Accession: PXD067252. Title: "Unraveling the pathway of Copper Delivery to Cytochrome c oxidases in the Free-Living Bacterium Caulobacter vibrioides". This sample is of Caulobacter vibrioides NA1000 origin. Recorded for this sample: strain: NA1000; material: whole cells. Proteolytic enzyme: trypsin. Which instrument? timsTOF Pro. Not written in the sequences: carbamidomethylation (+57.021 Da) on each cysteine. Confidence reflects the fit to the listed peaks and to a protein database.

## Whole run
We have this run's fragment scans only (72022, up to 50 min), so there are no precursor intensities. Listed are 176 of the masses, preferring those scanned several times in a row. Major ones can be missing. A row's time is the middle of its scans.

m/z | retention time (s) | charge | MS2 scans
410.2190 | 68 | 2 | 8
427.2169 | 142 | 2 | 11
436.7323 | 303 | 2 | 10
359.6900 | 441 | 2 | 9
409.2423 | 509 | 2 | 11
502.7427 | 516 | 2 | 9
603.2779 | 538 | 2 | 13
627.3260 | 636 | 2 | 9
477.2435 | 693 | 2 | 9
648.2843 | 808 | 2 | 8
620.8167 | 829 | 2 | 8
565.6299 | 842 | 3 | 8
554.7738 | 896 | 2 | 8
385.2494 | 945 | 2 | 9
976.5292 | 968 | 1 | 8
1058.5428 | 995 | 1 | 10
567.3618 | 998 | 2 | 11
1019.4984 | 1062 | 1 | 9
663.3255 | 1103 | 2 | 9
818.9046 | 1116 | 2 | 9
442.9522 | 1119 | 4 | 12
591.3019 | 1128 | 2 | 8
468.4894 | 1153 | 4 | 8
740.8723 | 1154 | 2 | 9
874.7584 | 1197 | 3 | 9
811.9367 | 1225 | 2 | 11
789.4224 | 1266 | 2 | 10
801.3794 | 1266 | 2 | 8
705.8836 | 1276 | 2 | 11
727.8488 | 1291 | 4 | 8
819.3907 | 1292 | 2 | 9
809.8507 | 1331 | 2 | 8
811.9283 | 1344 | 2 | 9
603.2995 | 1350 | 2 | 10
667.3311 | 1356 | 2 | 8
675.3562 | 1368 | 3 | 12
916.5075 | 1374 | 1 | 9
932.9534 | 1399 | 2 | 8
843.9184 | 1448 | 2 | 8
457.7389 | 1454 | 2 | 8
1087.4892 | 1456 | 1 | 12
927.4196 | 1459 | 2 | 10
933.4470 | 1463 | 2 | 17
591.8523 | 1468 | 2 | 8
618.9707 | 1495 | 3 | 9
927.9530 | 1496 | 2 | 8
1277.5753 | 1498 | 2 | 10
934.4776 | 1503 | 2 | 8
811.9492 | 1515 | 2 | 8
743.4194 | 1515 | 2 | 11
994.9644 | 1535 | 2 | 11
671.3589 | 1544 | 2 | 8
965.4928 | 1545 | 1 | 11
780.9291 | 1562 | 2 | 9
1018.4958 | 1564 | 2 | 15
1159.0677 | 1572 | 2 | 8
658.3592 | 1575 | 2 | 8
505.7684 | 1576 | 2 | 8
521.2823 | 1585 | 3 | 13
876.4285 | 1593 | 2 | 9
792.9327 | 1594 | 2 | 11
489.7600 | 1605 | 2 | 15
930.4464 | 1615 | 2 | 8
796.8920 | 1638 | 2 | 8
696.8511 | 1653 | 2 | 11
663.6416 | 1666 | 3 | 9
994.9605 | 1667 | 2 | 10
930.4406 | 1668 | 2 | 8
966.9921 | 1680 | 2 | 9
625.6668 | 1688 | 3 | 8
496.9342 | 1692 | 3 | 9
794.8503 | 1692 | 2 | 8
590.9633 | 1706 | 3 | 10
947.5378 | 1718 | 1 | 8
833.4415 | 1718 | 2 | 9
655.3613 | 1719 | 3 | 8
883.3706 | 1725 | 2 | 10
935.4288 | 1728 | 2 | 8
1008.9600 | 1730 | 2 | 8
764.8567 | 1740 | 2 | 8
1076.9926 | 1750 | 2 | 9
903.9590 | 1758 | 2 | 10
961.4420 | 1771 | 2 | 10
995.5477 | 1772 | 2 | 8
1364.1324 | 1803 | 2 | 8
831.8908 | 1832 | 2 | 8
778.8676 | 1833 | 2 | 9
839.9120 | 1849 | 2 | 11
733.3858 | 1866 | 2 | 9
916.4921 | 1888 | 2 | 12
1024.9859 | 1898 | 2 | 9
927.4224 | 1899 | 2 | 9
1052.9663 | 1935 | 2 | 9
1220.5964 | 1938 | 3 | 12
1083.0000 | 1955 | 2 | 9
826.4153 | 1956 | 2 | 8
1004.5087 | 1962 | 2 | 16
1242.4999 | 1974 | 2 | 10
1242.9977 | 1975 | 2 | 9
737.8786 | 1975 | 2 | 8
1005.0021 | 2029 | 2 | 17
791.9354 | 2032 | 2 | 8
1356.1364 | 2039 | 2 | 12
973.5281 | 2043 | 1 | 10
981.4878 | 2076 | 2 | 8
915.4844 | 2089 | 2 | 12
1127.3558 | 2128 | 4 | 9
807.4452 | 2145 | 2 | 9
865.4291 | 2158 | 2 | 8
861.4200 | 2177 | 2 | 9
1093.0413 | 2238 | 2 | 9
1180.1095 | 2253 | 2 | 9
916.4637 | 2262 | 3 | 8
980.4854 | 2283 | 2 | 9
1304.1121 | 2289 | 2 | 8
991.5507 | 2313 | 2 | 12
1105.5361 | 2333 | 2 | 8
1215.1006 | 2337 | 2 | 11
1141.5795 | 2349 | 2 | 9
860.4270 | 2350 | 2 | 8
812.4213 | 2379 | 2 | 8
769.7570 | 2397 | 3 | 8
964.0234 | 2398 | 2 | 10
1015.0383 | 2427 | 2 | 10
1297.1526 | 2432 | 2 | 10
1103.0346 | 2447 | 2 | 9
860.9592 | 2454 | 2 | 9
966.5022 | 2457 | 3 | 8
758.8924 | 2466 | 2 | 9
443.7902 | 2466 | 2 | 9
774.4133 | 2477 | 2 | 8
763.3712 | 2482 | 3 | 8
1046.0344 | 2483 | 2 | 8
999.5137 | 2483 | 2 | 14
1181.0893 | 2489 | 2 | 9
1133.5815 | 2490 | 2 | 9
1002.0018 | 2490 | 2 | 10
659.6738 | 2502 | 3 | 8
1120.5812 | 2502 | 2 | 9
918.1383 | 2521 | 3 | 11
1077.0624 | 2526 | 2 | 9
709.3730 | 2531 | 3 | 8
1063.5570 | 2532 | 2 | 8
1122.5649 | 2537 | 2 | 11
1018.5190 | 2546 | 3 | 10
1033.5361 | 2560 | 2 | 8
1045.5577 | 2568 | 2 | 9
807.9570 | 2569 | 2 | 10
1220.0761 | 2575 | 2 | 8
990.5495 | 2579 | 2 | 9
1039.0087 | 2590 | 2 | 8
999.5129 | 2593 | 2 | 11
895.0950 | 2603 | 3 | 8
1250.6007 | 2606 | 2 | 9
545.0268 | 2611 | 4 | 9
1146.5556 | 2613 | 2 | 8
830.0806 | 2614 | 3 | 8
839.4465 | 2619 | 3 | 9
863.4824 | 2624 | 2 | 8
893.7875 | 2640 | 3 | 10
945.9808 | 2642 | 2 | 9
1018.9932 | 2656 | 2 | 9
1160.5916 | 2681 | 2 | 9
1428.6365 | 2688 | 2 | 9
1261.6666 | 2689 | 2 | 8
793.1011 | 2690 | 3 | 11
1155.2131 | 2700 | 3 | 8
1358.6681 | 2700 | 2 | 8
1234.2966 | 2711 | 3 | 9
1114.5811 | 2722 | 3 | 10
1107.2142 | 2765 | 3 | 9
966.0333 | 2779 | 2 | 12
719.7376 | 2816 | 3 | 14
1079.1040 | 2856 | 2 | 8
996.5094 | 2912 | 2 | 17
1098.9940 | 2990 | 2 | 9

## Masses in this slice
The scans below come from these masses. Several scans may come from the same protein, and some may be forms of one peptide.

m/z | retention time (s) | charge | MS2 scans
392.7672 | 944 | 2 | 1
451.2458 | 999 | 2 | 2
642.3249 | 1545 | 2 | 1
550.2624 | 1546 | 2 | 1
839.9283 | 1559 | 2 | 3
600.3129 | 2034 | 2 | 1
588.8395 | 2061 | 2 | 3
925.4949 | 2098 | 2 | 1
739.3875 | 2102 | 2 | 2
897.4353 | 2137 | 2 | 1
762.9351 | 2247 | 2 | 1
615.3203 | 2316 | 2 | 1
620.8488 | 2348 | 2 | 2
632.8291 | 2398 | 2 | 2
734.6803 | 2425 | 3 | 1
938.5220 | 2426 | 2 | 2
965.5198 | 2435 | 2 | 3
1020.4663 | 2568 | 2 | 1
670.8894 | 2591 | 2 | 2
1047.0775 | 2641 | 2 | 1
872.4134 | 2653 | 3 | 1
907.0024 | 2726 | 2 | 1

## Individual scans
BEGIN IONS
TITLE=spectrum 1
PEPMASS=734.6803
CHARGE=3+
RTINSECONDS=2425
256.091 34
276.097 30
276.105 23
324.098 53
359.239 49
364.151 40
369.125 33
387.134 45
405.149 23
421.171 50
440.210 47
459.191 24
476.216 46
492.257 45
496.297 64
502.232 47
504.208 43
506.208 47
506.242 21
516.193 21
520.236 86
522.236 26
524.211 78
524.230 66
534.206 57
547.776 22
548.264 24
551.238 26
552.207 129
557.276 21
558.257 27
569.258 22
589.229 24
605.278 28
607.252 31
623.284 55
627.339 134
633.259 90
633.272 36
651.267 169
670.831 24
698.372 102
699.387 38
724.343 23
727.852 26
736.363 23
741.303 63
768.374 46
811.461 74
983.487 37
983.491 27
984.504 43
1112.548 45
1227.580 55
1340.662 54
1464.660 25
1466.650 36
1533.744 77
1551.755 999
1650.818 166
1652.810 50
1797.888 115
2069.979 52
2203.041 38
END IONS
Best match: MGSEFVPNLDEGDIAMHALR
Conf.: high
Identified fragments: 276.105 is b3, 359.239 is y3, 364.151 is internal SEF, 387.134 is b4-H2O, 405.149 is b4, 421.171 is internal GSEF, 440.210 is internal PNLD, 492.257 is y9^2, 496.297 is y4, 534.206 is b5-H2O, 547.776 is y10-H2O^2, 548.264 is y10-NH3^2, 552.207 is b5, 569.258 is internal PNLDE, 605.278 is y11-H2O^2, 627.339 is y5, 633.272 is b6-H2O, 670.831 is y12^2, 698.372 is y6, 727.852 is y13^2, 811.461 is y7, 983.491 is y9, 1112.548 is y10, 1227.580 is y11, 1340.662 is y12, 1533.744 is y14-H2O, 1551.755 is y14, 1650.818 is y15, 1797.888 is y16

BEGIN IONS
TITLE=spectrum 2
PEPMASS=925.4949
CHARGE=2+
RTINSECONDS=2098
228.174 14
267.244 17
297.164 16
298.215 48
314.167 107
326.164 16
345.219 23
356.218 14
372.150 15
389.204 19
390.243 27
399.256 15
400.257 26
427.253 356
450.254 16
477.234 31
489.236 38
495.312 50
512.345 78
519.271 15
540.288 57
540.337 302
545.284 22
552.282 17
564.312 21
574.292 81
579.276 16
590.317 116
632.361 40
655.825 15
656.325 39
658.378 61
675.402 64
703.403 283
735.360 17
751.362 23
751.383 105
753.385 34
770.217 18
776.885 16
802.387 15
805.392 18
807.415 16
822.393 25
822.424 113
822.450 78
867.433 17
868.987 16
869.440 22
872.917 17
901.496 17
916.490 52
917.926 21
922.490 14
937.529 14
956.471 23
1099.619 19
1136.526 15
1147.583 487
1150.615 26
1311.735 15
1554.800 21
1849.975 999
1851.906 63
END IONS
Best match: IIAELYPEVAPNHVER
Conf.: fairly high
Identified fragments: 298.215 is b3, 427.253 is b4, 477.234 is internal AELY, 489.236 is internal YPEV, 512.345 is a5, 540.288 is y4, 540.337 is b5, 574.292 is y10^2, 655.825 is y11^2, 675.402 is a6, 703.403 is b6, 751.383 is y6, 776.885 is y13^2, 805.392 is y7-NH3, 822.424 is y7, 916.490 is parent-H2O^2, 1099.619 is b10, 1147.583 is y10, 1849.975 is parent

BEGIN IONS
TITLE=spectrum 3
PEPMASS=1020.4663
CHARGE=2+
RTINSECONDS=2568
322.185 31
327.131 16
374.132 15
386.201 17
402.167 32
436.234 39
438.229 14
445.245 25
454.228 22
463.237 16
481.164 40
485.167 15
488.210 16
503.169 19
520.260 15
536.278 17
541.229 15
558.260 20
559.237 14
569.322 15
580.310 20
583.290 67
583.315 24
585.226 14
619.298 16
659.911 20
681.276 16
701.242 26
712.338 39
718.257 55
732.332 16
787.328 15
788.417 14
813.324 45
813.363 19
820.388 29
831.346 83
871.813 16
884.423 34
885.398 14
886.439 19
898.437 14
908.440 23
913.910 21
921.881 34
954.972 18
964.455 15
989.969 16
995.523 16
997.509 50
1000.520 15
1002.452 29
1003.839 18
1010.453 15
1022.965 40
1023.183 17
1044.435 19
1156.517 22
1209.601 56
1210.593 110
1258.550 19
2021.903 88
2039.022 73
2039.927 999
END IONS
Best match: NTGEGGSDLPDLTAEFNFR
Conf.: high
Identified fragments: 322.185 is y2, 402.167 is b4, 436.234 is y3, 583.290 is y4, 585.226 is b7-H2O, 701.242 is b8-NH3, 712.338 is y5, 718.257 is b8, 813.324 is b9-H2O, 831.346 is b9, 884.423 is y7, 997.509 is y8, 1156.517 is b12, 1209.601 is y10, 2039.927 is parent

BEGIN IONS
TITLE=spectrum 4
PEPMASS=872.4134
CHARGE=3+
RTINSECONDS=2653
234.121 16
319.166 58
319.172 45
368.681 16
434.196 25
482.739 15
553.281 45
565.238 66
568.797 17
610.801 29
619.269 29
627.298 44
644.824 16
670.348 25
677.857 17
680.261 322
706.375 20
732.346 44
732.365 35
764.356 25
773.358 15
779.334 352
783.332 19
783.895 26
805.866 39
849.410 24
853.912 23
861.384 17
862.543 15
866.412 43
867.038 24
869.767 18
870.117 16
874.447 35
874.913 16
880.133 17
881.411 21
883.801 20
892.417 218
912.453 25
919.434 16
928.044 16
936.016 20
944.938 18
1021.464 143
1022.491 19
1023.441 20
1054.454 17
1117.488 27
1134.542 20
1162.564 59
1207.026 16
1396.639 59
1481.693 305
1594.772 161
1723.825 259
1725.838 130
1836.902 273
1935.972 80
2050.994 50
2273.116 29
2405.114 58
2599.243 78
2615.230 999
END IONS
Best match: LPTEGEHVEIGGFDLEIVDMDGSR
Conf.: high
Identified fragments: 319.172 is y3, 434.196 is y4, 553.281 is b10^2, 565.238 is y5, 627.298 is b6, 680.261 is y6, 732.346 is b14-H2O^2, 764.356 is b7, 779.334 is y7, 866.412 is parent-H2O^3, 892.417 is y8, 1021.464 is y9, 1134.542 is y10, 1162.564 is b11, 1396.639 is y12, 1481.693 is b14, 1594.772 is b15, 1723.825 is b16, 1836.902 is b17, 1935.972 is b18, 2050.994 is b19, 2405.114 is y22, 2615.230 is parent

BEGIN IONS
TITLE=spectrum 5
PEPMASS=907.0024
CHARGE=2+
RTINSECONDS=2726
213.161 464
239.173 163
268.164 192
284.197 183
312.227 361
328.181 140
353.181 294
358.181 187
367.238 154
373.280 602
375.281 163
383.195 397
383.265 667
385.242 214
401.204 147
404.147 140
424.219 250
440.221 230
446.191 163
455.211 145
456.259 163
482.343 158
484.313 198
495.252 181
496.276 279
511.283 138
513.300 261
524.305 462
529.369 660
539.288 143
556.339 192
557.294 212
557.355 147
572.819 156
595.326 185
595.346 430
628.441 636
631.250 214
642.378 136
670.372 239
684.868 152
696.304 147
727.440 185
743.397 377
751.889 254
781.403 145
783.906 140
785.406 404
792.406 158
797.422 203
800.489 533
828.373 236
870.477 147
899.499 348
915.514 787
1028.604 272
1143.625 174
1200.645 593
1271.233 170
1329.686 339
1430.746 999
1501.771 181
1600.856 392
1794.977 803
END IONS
Best match: IVVATEGDLDGDVGVLLK
Conf.: high
Identified fragments: 213.161 is b2, 312.227 is b3, 373.280 is y3, 383.265 is b4, 401.204 is internal VATE, 484.313 is b5, 529.369 is y5, 595.346 is b6-H2O, 628.441 is y6, 642.378 is a7, 670.372 is b7, 785.406 is b8, 792.406 is y16-NH3^2, 800.489 is y8, 915.514 is y9, 1028.604 is y10, 1143.625 is y11, 1200.645 is y12, 1329.686 is y13, 1430.746 is y14, 1501.771 is y15, 1600.856 is y16

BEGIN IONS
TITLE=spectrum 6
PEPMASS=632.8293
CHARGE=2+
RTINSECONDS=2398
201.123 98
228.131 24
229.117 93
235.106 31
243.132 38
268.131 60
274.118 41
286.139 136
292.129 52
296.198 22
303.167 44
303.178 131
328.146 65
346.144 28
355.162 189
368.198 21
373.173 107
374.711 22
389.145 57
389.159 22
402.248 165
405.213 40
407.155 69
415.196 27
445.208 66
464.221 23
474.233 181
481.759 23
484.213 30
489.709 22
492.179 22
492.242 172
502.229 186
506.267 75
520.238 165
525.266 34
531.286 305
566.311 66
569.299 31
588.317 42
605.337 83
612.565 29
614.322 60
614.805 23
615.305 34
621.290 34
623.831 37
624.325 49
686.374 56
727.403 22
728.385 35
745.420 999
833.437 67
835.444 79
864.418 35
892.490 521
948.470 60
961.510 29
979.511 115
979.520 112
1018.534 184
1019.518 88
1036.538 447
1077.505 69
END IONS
Best match: DLGSFITEVQR
Conf.: high
Identified fragments: 201.123 is a2, 229.117 is b2, 235.106 is internal SF, 268.131 is b3-H2O, 274.118 is internal GSF-H2O, 286.139 is b3, 292.129 is internal GSF, 303.178 is y2, 355.162 is b4-H2O, 373.173 is b4, 402.248 is y3, 405.213 is internal LGSF, 481.759 is y8-NH3^2, 492.242 is a5, 502.229 is b5-H2O, 520.238 is b5, 531.286 is y4, 566.311 is y10-H2O^2, 614.322 is y5-H2O, 615.305 is b6-H2O, 623.831 is parent-H2O^2, 624.325 is parent-NH3^2, 727.403 is y6-H2O, 728.385 is y6-NH3, 745.420 is y6, 892.490 is y7, 961.510 is y8-H2O, 979.520 is y8, 1018.534 is y9-H2O, 1019.518 is y9-NH3, 1036.538 is y9

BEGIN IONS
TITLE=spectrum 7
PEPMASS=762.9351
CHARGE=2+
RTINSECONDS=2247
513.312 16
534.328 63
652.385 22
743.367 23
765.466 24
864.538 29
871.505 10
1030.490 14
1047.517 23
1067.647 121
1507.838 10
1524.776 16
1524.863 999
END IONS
Best match: TLQDWVIRPQLR
Conf.: fairly high
Identified fragments: 513.312 is y4, 534.328 is y8^2, 652.385 is y5-NH3, 743.367 is b6, 765.466 is y6-NH3, 864.538 is y7-NH3, 1067.647 is y8, 1524.863 is parent

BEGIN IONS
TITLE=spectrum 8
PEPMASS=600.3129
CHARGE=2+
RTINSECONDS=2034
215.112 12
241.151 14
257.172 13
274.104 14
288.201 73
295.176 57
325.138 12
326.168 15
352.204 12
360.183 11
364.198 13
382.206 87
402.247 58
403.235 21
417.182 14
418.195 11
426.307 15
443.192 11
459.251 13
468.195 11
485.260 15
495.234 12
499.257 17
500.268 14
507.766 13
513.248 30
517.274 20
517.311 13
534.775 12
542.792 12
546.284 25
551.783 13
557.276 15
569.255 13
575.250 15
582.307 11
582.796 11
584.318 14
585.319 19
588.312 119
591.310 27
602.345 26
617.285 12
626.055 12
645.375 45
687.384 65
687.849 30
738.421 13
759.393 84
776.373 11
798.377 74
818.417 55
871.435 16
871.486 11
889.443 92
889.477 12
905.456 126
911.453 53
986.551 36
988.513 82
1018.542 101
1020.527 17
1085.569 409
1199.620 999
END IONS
Best match: not identified

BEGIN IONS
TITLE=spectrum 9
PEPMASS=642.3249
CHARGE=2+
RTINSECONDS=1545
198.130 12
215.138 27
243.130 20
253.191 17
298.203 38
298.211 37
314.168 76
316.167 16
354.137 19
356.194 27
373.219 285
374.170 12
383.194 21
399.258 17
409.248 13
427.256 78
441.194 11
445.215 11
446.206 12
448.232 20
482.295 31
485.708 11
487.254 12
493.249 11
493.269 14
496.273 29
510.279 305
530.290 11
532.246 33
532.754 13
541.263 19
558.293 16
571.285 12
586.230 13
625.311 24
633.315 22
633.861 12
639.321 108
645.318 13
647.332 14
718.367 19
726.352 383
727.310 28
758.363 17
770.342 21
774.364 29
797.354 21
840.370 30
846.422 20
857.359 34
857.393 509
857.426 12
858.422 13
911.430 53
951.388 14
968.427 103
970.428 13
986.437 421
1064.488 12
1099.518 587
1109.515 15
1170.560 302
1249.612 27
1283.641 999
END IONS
Best match: LALEMSEHPTR
Conf.: high
Identified fragments: 298.211 is b3, 356.194 is y3-NH3, 373.219 is y3, 399.258 is a4, 409.248 is b4-H2O, 427.256 is b4, 445.215 is internal ALEM, 493.249 is y4-NH3, 510.279 is y4, 541.263 is y9-H2O^2, 558.293 is b5, 633.315 is parent-H2O^2, 639.321 is y5, 726.352 is y6, 774.364 is b7, 840.370 is y7-NH3, 857.393 is y7, 911.430 is b8, 968.427 is y8-H2O, 986.437 is y8, 1099.518 is y9, 1170.560 is y10, 1283.641 is parent

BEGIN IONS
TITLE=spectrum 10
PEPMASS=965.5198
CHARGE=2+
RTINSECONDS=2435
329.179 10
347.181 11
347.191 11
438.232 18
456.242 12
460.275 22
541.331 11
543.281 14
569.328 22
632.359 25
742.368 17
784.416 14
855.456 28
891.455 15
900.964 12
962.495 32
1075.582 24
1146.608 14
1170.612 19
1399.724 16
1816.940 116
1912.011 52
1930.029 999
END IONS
Best match: IPGTSLSQAIAMQTALEAK
Conf.: high
Identified fragments: 329.179 is y3-H2O, 347.191 is y3, 438.232 is b5-H2O, 456.242 is b5, 460.275 is y4, 541.331 is a6, 569.328 is b6, 632.359 is y6, 784.416 is b8, 855.456 is b9, 891.455 is y8, 962.495 is y9, 1075.582 is y10, 1146.608 is y11, 1170.612 is b12, 1399.724 is b14, 1816.940 is y18, 1930.029 is parent

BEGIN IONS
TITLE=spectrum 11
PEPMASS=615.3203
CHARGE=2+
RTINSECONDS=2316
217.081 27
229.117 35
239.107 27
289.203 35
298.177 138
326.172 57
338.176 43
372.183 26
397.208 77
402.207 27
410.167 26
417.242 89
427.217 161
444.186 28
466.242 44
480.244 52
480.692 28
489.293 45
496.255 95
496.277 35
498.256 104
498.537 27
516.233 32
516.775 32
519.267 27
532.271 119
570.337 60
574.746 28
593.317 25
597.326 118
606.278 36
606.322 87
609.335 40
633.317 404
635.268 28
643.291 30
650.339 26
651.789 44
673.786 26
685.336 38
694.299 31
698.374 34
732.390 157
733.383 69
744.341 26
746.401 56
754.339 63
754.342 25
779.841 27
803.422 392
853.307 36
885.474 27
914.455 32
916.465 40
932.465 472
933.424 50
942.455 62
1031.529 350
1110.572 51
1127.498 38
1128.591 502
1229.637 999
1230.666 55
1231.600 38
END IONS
Best match: not identified

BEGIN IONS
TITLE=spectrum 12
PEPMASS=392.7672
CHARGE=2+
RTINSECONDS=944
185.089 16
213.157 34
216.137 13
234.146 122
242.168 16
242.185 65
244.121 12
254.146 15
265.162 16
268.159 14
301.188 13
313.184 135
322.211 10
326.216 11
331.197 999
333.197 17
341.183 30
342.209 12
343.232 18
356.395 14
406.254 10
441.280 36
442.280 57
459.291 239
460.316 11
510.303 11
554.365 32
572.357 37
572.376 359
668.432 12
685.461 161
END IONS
Best match: VILKPSK
Conf.: high
Identified fragments: 213.157 is b2, 216.137 is y2-H2O, 234.146 is y2, 242.185 is internal LK, 313.184 is y3-H2O, 331.197 is y3, 343.232 is y6^2, 441.280 is y4-H2O, 459.291 is y4, 554.365 is y5-H2O, 572.376 is y5, 668.432 is y6-NH3, 685.461 is y6

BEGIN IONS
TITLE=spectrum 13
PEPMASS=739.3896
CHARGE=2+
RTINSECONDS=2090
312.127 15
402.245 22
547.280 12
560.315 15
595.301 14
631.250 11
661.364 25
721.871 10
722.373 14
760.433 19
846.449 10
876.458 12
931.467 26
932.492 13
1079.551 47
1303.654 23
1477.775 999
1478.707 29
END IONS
Best match: GRDLGSFITEVQR
Conf.: fairly high
Identified fragments: 312.127 is b3-NH3, 402.245 is y3, 846.449 is b8, 1303.654 is b12, 1477.775 is parent
Likely co-fragmented peptide: SALQFGDVTSVQAR (2+, m/z 739.88): 560.315 is y5, 661.364 is y6, 760.433 is y7, 1079.551 is y10

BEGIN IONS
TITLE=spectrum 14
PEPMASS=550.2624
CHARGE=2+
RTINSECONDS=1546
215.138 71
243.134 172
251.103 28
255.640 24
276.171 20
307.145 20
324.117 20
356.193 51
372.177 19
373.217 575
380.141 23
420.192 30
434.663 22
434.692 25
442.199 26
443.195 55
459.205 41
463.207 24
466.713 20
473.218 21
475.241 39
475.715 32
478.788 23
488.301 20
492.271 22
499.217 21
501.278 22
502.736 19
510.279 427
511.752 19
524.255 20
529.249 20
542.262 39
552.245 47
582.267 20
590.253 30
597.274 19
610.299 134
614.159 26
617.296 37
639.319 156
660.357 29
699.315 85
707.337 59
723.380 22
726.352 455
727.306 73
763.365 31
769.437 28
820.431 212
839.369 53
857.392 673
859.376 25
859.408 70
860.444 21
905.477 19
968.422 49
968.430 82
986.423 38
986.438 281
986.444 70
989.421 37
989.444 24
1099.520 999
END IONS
Against scan 9, the neutral mass is about 184.12 Da lighter. Recurring here: that scan's y3, y4, y5, y6, y7 and y8. Shifted by that mass: that scan's b4 to 243.134 (b2 here), b7 to 590.253 (b5 here), b8 to 727.306 (b6 here).
Best match: LEMSEHPTR
Conf.: high
Identified fragments: 215.138 is a2, 243.134 is b2, 255.640 is y4^2, 276.171 is y2, 356.193 is y3-NH3, 373.217 is y3, 420.192 is y7-H2O^2, 443.195 is b4-H2O, 463.207 is b8^2, 492.271 is y4-H2O, 510.279 is y4, 590.253 is b5, 639.319 is y5, 699.315 is a6, 726.352 is y6, 727.306 is b6, 857.392 is y7, 968.422 is y8-H2O, 986.438 is y8, 1099.520 is parent

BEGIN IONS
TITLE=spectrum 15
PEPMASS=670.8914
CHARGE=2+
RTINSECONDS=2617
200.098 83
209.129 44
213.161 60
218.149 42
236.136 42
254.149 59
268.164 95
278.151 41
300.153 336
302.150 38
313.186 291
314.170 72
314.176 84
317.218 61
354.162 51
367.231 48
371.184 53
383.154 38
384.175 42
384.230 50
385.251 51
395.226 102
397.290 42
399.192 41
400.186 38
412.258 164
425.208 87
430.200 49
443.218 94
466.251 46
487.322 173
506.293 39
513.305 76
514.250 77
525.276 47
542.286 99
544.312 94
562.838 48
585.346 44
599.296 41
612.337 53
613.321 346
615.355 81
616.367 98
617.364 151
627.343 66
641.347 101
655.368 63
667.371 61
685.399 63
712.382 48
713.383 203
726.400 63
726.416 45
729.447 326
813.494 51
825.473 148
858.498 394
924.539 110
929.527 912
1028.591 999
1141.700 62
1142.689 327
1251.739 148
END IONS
Best match: AQLVAELEAVVAK
Conf.: high
Identified fragments: 213.161 is internal LV, 218.149 is y2, 300.153 is internal VAE, 313.186 is b3, 314.170 is internal AEL, 317.218 is y3, 395.226 is b4-NH3, 412.258 is b4, 487.322 is y5, 506.293 is y10-NH3^2, 562.838 is y11-NH3^2, 612.337 is b6, 616.367 is y6, 729.447 is y7, 858.498 is y8, 929.527 is y9, 1028.591 is y10, 1141.700 is y11, 1251.739 is y12-H2O

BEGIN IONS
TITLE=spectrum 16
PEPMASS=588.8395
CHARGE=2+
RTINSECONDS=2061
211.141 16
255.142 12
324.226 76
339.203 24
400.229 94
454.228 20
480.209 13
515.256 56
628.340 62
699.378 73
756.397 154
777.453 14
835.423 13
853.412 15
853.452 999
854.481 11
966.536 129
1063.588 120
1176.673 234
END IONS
Best match: IPLPGAIDQPR
Conf.: high
Identified fragments: 211.141 is b2, 255.142 is y2-NH3, 324.226 is b3, 339.203 is internal LPGA, 400.229 is y3, 454.228 is internal IDQP, 515.256 is y4, 628.340 is y5, 699.378 is y6, 756.397 is y7, 777.453 is b8, 853.452 is y8, 966.536 is y9, 1063.588 is y10, 1176.673 is parent

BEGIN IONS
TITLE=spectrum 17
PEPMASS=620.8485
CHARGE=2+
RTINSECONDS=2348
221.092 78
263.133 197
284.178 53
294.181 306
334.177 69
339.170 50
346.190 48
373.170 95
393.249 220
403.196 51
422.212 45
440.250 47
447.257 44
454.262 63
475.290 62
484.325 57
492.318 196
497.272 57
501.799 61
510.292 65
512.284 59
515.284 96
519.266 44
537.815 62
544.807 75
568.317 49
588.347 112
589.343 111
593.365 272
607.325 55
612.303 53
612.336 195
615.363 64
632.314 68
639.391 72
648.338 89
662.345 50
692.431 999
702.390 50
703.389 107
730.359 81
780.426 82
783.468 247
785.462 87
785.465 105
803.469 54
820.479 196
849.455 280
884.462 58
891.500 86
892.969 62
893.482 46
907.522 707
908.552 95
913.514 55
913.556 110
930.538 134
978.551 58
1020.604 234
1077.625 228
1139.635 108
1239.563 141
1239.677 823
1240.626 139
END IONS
Best match: YGLSQVTVVFK
Conf.: high
Identified fragments: 221.092 is b2, 294.181 is y2, 334.177 is b3, 393.249 is y3, 403.196 is b4-H2O, 447.257 is internal TVVF, 454.262 is y8^2, 475.290 is y4-NH3, 492.318 is y4, 501.799 is y9-H2O^2, 593.365 is y5, 612.336 is parent-NH3^2, 648.338 is b6, 692.431 is y6, 803.469 is y7-NH3, 907.522 is y8, 1020.604 is y9, 1077.625 is y10

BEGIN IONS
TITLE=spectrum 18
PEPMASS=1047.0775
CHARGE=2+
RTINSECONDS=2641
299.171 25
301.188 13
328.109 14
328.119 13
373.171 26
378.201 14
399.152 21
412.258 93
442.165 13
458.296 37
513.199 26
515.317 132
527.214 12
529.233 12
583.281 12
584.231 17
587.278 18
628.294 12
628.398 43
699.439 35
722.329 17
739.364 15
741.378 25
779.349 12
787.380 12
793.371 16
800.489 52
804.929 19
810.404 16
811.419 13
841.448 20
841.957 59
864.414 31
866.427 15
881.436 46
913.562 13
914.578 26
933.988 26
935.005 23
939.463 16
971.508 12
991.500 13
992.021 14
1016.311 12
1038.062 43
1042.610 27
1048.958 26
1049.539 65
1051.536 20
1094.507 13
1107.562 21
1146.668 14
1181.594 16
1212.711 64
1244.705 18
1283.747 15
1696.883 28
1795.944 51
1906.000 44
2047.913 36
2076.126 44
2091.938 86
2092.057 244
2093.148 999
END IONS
Best match: LLANPDDAAGLEITALGPTLK
Conf.: high
Identified fragments: 299.171 is internal LAN, 399.152 is internal PDDA, 412.258 is b4, 458.296 is y4, 515.317 is y5, 628.398 is y6, 699.439 is y7, 722.329 is b7-NH3, 739.364 is b7, 793.371 is b8-NH3, 800.489 is y8, 810.404 is b8, 841.448 is y17^2, 864.414 is b9-NH3, 881.436 is b9, 913.562 is y9, 933.988 is y19^2, 1038.062 is parent-H2O^2, 1042.610 is y10, 1051.536 is b11, 1212.711 is y12, 1283.747 is y13, 1795.944 is y18, 2093.148 is parent

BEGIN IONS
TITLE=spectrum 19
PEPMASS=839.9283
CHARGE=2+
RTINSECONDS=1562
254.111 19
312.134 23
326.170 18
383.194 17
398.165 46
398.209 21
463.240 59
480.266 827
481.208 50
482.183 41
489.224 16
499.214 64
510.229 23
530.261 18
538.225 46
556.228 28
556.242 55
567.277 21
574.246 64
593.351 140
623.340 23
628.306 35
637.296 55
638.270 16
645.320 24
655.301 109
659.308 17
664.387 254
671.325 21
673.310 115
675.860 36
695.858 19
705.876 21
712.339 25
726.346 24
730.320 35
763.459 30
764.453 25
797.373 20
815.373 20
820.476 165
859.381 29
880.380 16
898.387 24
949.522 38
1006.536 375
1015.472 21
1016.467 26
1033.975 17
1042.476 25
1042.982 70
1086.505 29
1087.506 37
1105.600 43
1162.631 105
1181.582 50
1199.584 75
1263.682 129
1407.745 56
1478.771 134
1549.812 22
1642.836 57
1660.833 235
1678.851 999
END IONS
Best match: EAAGSTGVGEGVAIPHAR
Conf.: high
Identified fragments: 254.111 is b3-H2O, 398.165 is b5-H2O, 463.240 is y4-NH3, 480.266 is y4, 499.214 is b6-H2O, 556.242 is b7-H2O, 574.246 is b7, 593.351 is y5, 623.340 is y13-H2O^2, 645.320 is a8, 655.301 is b8-H2O, 664.387 is y6, 673.310 is b8, 675.860 is y14^2, 695.858 is y15-NH3^2, 763.459 is y7, 820.476 is y8, 859.381 is b10, 898.387 is b11-H2O, 949.522 is y9, 1006.536 is y10, 1015.472 is b12, 1016.467 is b12 isotope, 1086.505 is b13, 1087.506 is b13 isotope, 1105.600 is y11, 1162.631 is y12, 1181.582 is b14-H2O, 1199.584 is b14, 1263.682 is y13, 1407.745 is y15, 1478.771 is y16, 1549.812 is y17, 1678.851 is parent

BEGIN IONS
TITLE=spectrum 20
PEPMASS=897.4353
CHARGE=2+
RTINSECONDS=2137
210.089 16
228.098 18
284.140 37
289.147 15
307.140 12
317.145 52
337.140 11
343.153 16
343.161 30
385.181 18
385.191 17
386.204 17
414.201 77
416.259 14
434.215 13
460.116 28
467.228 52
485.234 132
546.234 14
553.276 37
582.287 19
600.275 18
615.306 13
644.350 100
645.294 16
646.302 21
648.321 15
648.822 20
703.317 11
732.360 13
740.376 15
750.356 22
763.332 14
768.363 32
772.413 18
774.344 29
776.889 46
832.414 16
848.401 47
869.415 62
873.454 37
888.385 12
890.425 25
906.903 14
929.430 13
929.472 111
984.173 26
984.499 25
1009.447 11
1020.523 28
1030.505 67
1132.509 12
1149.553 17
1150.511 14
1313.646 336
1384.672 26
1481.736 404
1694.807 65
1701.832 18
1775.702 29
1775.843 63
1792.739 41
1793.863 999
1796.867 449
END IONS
Best match: VPGNNYEFTQPIQMR
Conf.: fairly high
Identified fragments: 434.215 is y3, 644.350 is y5, 645.294 is b6, 772.413 is y6, 774.344 is b7, 873.454 is y7, 1020.523 is y8, 1132.509 is b10-H2O, 1149.553 is y9, 1150.511 is b10, 1793.863 is parent

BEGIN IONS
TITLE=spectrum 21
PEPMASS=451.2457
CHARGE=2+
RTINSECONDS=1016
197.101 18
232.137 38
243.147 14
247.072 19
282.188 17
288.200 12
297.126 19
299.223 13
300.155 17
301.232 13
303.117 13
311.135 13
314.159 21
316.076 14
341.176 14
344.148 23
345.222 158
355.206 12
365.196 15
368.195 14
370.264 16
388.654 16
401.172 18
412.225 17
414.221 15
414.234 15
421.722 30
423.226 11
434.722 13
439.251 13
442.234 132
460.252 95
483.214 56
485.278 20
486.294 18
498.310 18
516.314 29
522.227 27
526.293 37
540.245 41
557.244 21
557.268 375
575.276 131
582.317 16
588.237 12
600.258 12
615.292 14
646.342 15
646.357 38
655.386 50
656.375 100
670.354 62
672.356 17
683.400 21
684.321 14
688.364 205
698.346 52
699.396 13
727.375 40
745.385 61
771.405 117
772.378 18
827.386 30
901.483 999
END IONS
Best match: GRIDDIGR
Conf.: high
Identified fragments: 197.101 is b2-NH3, 232.137 is y2, 299.223 is a3, 344.148 is internal IDD, 345.222 is y3, 414.221 is y7-NH3^2, 442.234 is b4, 460.252 is y4, 540.245 is b5-NH3, 557.268 is b5, 575.276 is y5, 670.354 is b6, 688.364 is y6, 727.375 is b7, 901.483 is parent

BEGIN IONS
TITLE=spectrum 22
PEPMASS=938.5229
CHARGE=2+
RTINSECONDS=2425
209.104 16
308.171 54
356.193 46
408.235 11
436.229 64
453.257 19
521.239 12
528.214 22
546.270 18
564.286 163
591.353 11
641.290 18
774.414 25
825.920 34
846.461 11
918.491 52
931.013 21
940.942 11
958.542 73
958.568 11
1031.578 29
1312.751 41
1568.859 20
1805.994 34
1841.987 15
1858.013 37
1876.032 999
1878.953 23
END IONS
Best match: AHVQQPLAIPETMSLLK
Conf.: high
Identified fragments: 209.104 is b2, 308.171 is b3, 356.193 is internal VQQ, 408.235 is a4, 436.229 is b4, 564.286 is b5, 591.353 is y5, 918.491 is y8, 958.542 is b9, 1031.578 is y9, 1312.751 is y12, 1568.859 is y14, 1876.032 is parent

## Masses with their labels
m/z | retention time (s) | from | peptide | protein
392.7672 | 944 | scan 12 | VILKPSK | Magnesium and cobalt efflux protein corC-like protein (A0A0H3C5Q3)
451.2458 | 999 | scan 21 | GRIDDIGR | Cobalt-zinc-cadmium resistance protein czcA (A0A0H3CC70)
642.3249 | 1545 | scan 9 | LALEMSEHPTR | Magnesium and cobalt efflux protein corC-like protein (A0A0H3C5Q3)
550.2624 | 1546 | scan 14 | LEMSEHPTR | Magnesium and cobalt efflux protein corC-like protein (A0A0H3C5Q3)
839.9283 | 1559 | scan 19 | EAAGSTGVGEGVAIPHAR | Nitrogen regulatory IIA protein (A0A0H3CDT8)
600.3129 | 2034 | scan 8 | unlabelled | -
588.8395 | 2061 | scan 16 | IPLPGAIDQPR | Cobalt-zinc-cadmium resistance protein czcA (A0A0H3CC70)
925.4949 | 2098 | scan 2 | IIAELYPEVAPNHVER | Peptidyl-prolyl cis-trans isomerase (A0A0H3C9Y1)
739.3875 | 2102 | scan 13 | GRDLGSFITEVQR | Cobalt-zinc-cadmium resistance protein czcA (A0A0H3CC70)
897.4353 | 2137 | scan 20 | VPGNNYEFTQPIQMR | Cobalt-zinc-cadmium resistance protein czcA (A0A0H3CC70)
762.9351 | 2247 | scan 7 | TLQDWVIRPQLR | Cobalt-zinc-cadmium resistance protein czcA (A0A0H3CC70)
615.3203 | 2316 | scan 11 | unlabelled | -
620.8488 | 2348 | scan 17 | YGLSQVTVVFK | Cobalt-zinc-cadmium resistance protein czcA (A0A0H3CC70)
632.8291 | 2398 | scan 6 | DLGSFITEVQR | Cobalt-zinc-cadmium resistance protein czcA (A0A0H3CC70)
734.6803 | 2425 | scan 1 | MGSEFVPNLDEGDIAMHALR | Cobalt-zinc-cadmium resistance protein czcA (A0A0H3CC70)
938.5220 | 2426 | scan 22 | AHVQQPLAIPETMSLLK | Magnesium and cobalt efflux protein corC-like protein (A0A0H3C5Q3)
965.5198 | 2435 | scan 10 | IPGTSLSQAIAMQTALEAK | Cobalt-zinc-cadmium resistance protein czcA (A0A0H3CC70)
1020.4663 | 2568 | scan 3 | NTGEGGSDLPDLTAEFNFR | Peptidyl-prolyl cis-trans isomerase (A0A0H3C9Y1)
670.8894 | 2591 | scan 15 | AQLVAELEAVVAK | Cobalt-zinc-cadmium resistance protein czcA (A0A0H3CC70)
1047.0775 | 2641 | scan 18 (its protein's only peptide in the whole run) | LLANPDDAAGLEITALGPTLK | Urea carboxylase (A0A0H3C9E1) (rests on one peptide)
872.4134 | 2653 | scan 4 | LPTEGEHVEIGGFDLEIVDMDGSR | Magnesium and cobalt efflux protein corC-like protein (A0A0H3C5Q3)
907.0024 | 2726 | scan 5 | IVVATEGDLDGDVGVLLK | Magnesium and cobalt efflux protein corC-like protein (A0A0H3C5Q3)

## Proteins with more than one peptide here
- Scans 1, 6, 7, 10, 13, 15, 16, 17, 20 and 21: 10 peptides of Cobalt-zinc-cadmium resistance protein czcA (CCNA_02473, A0A0H3CC70). These scans cover residues 102-112, 179-190, 572-610, 659-686, 795-802, 805-815 and 852-864 of its 1057 residues.
- Scans 2 and 3: 2 peptides of Peptidyl-prolyl cis-trans isomerase (CCNA_01653, A0A0H3C9Y1). These scans cover residues 48-63 and 94-112 of its 277 residues.
- Scans 4, 5, 9, 12, 14 and 22: 6 peptides of Magnesium and cobalt efflux protein corC-like protein (CCNA_00369, A0A0H3C5Q3). These scans cover residues 47-57, 249-266, 283-299, 396-419 and 423-429 of its 437 residues.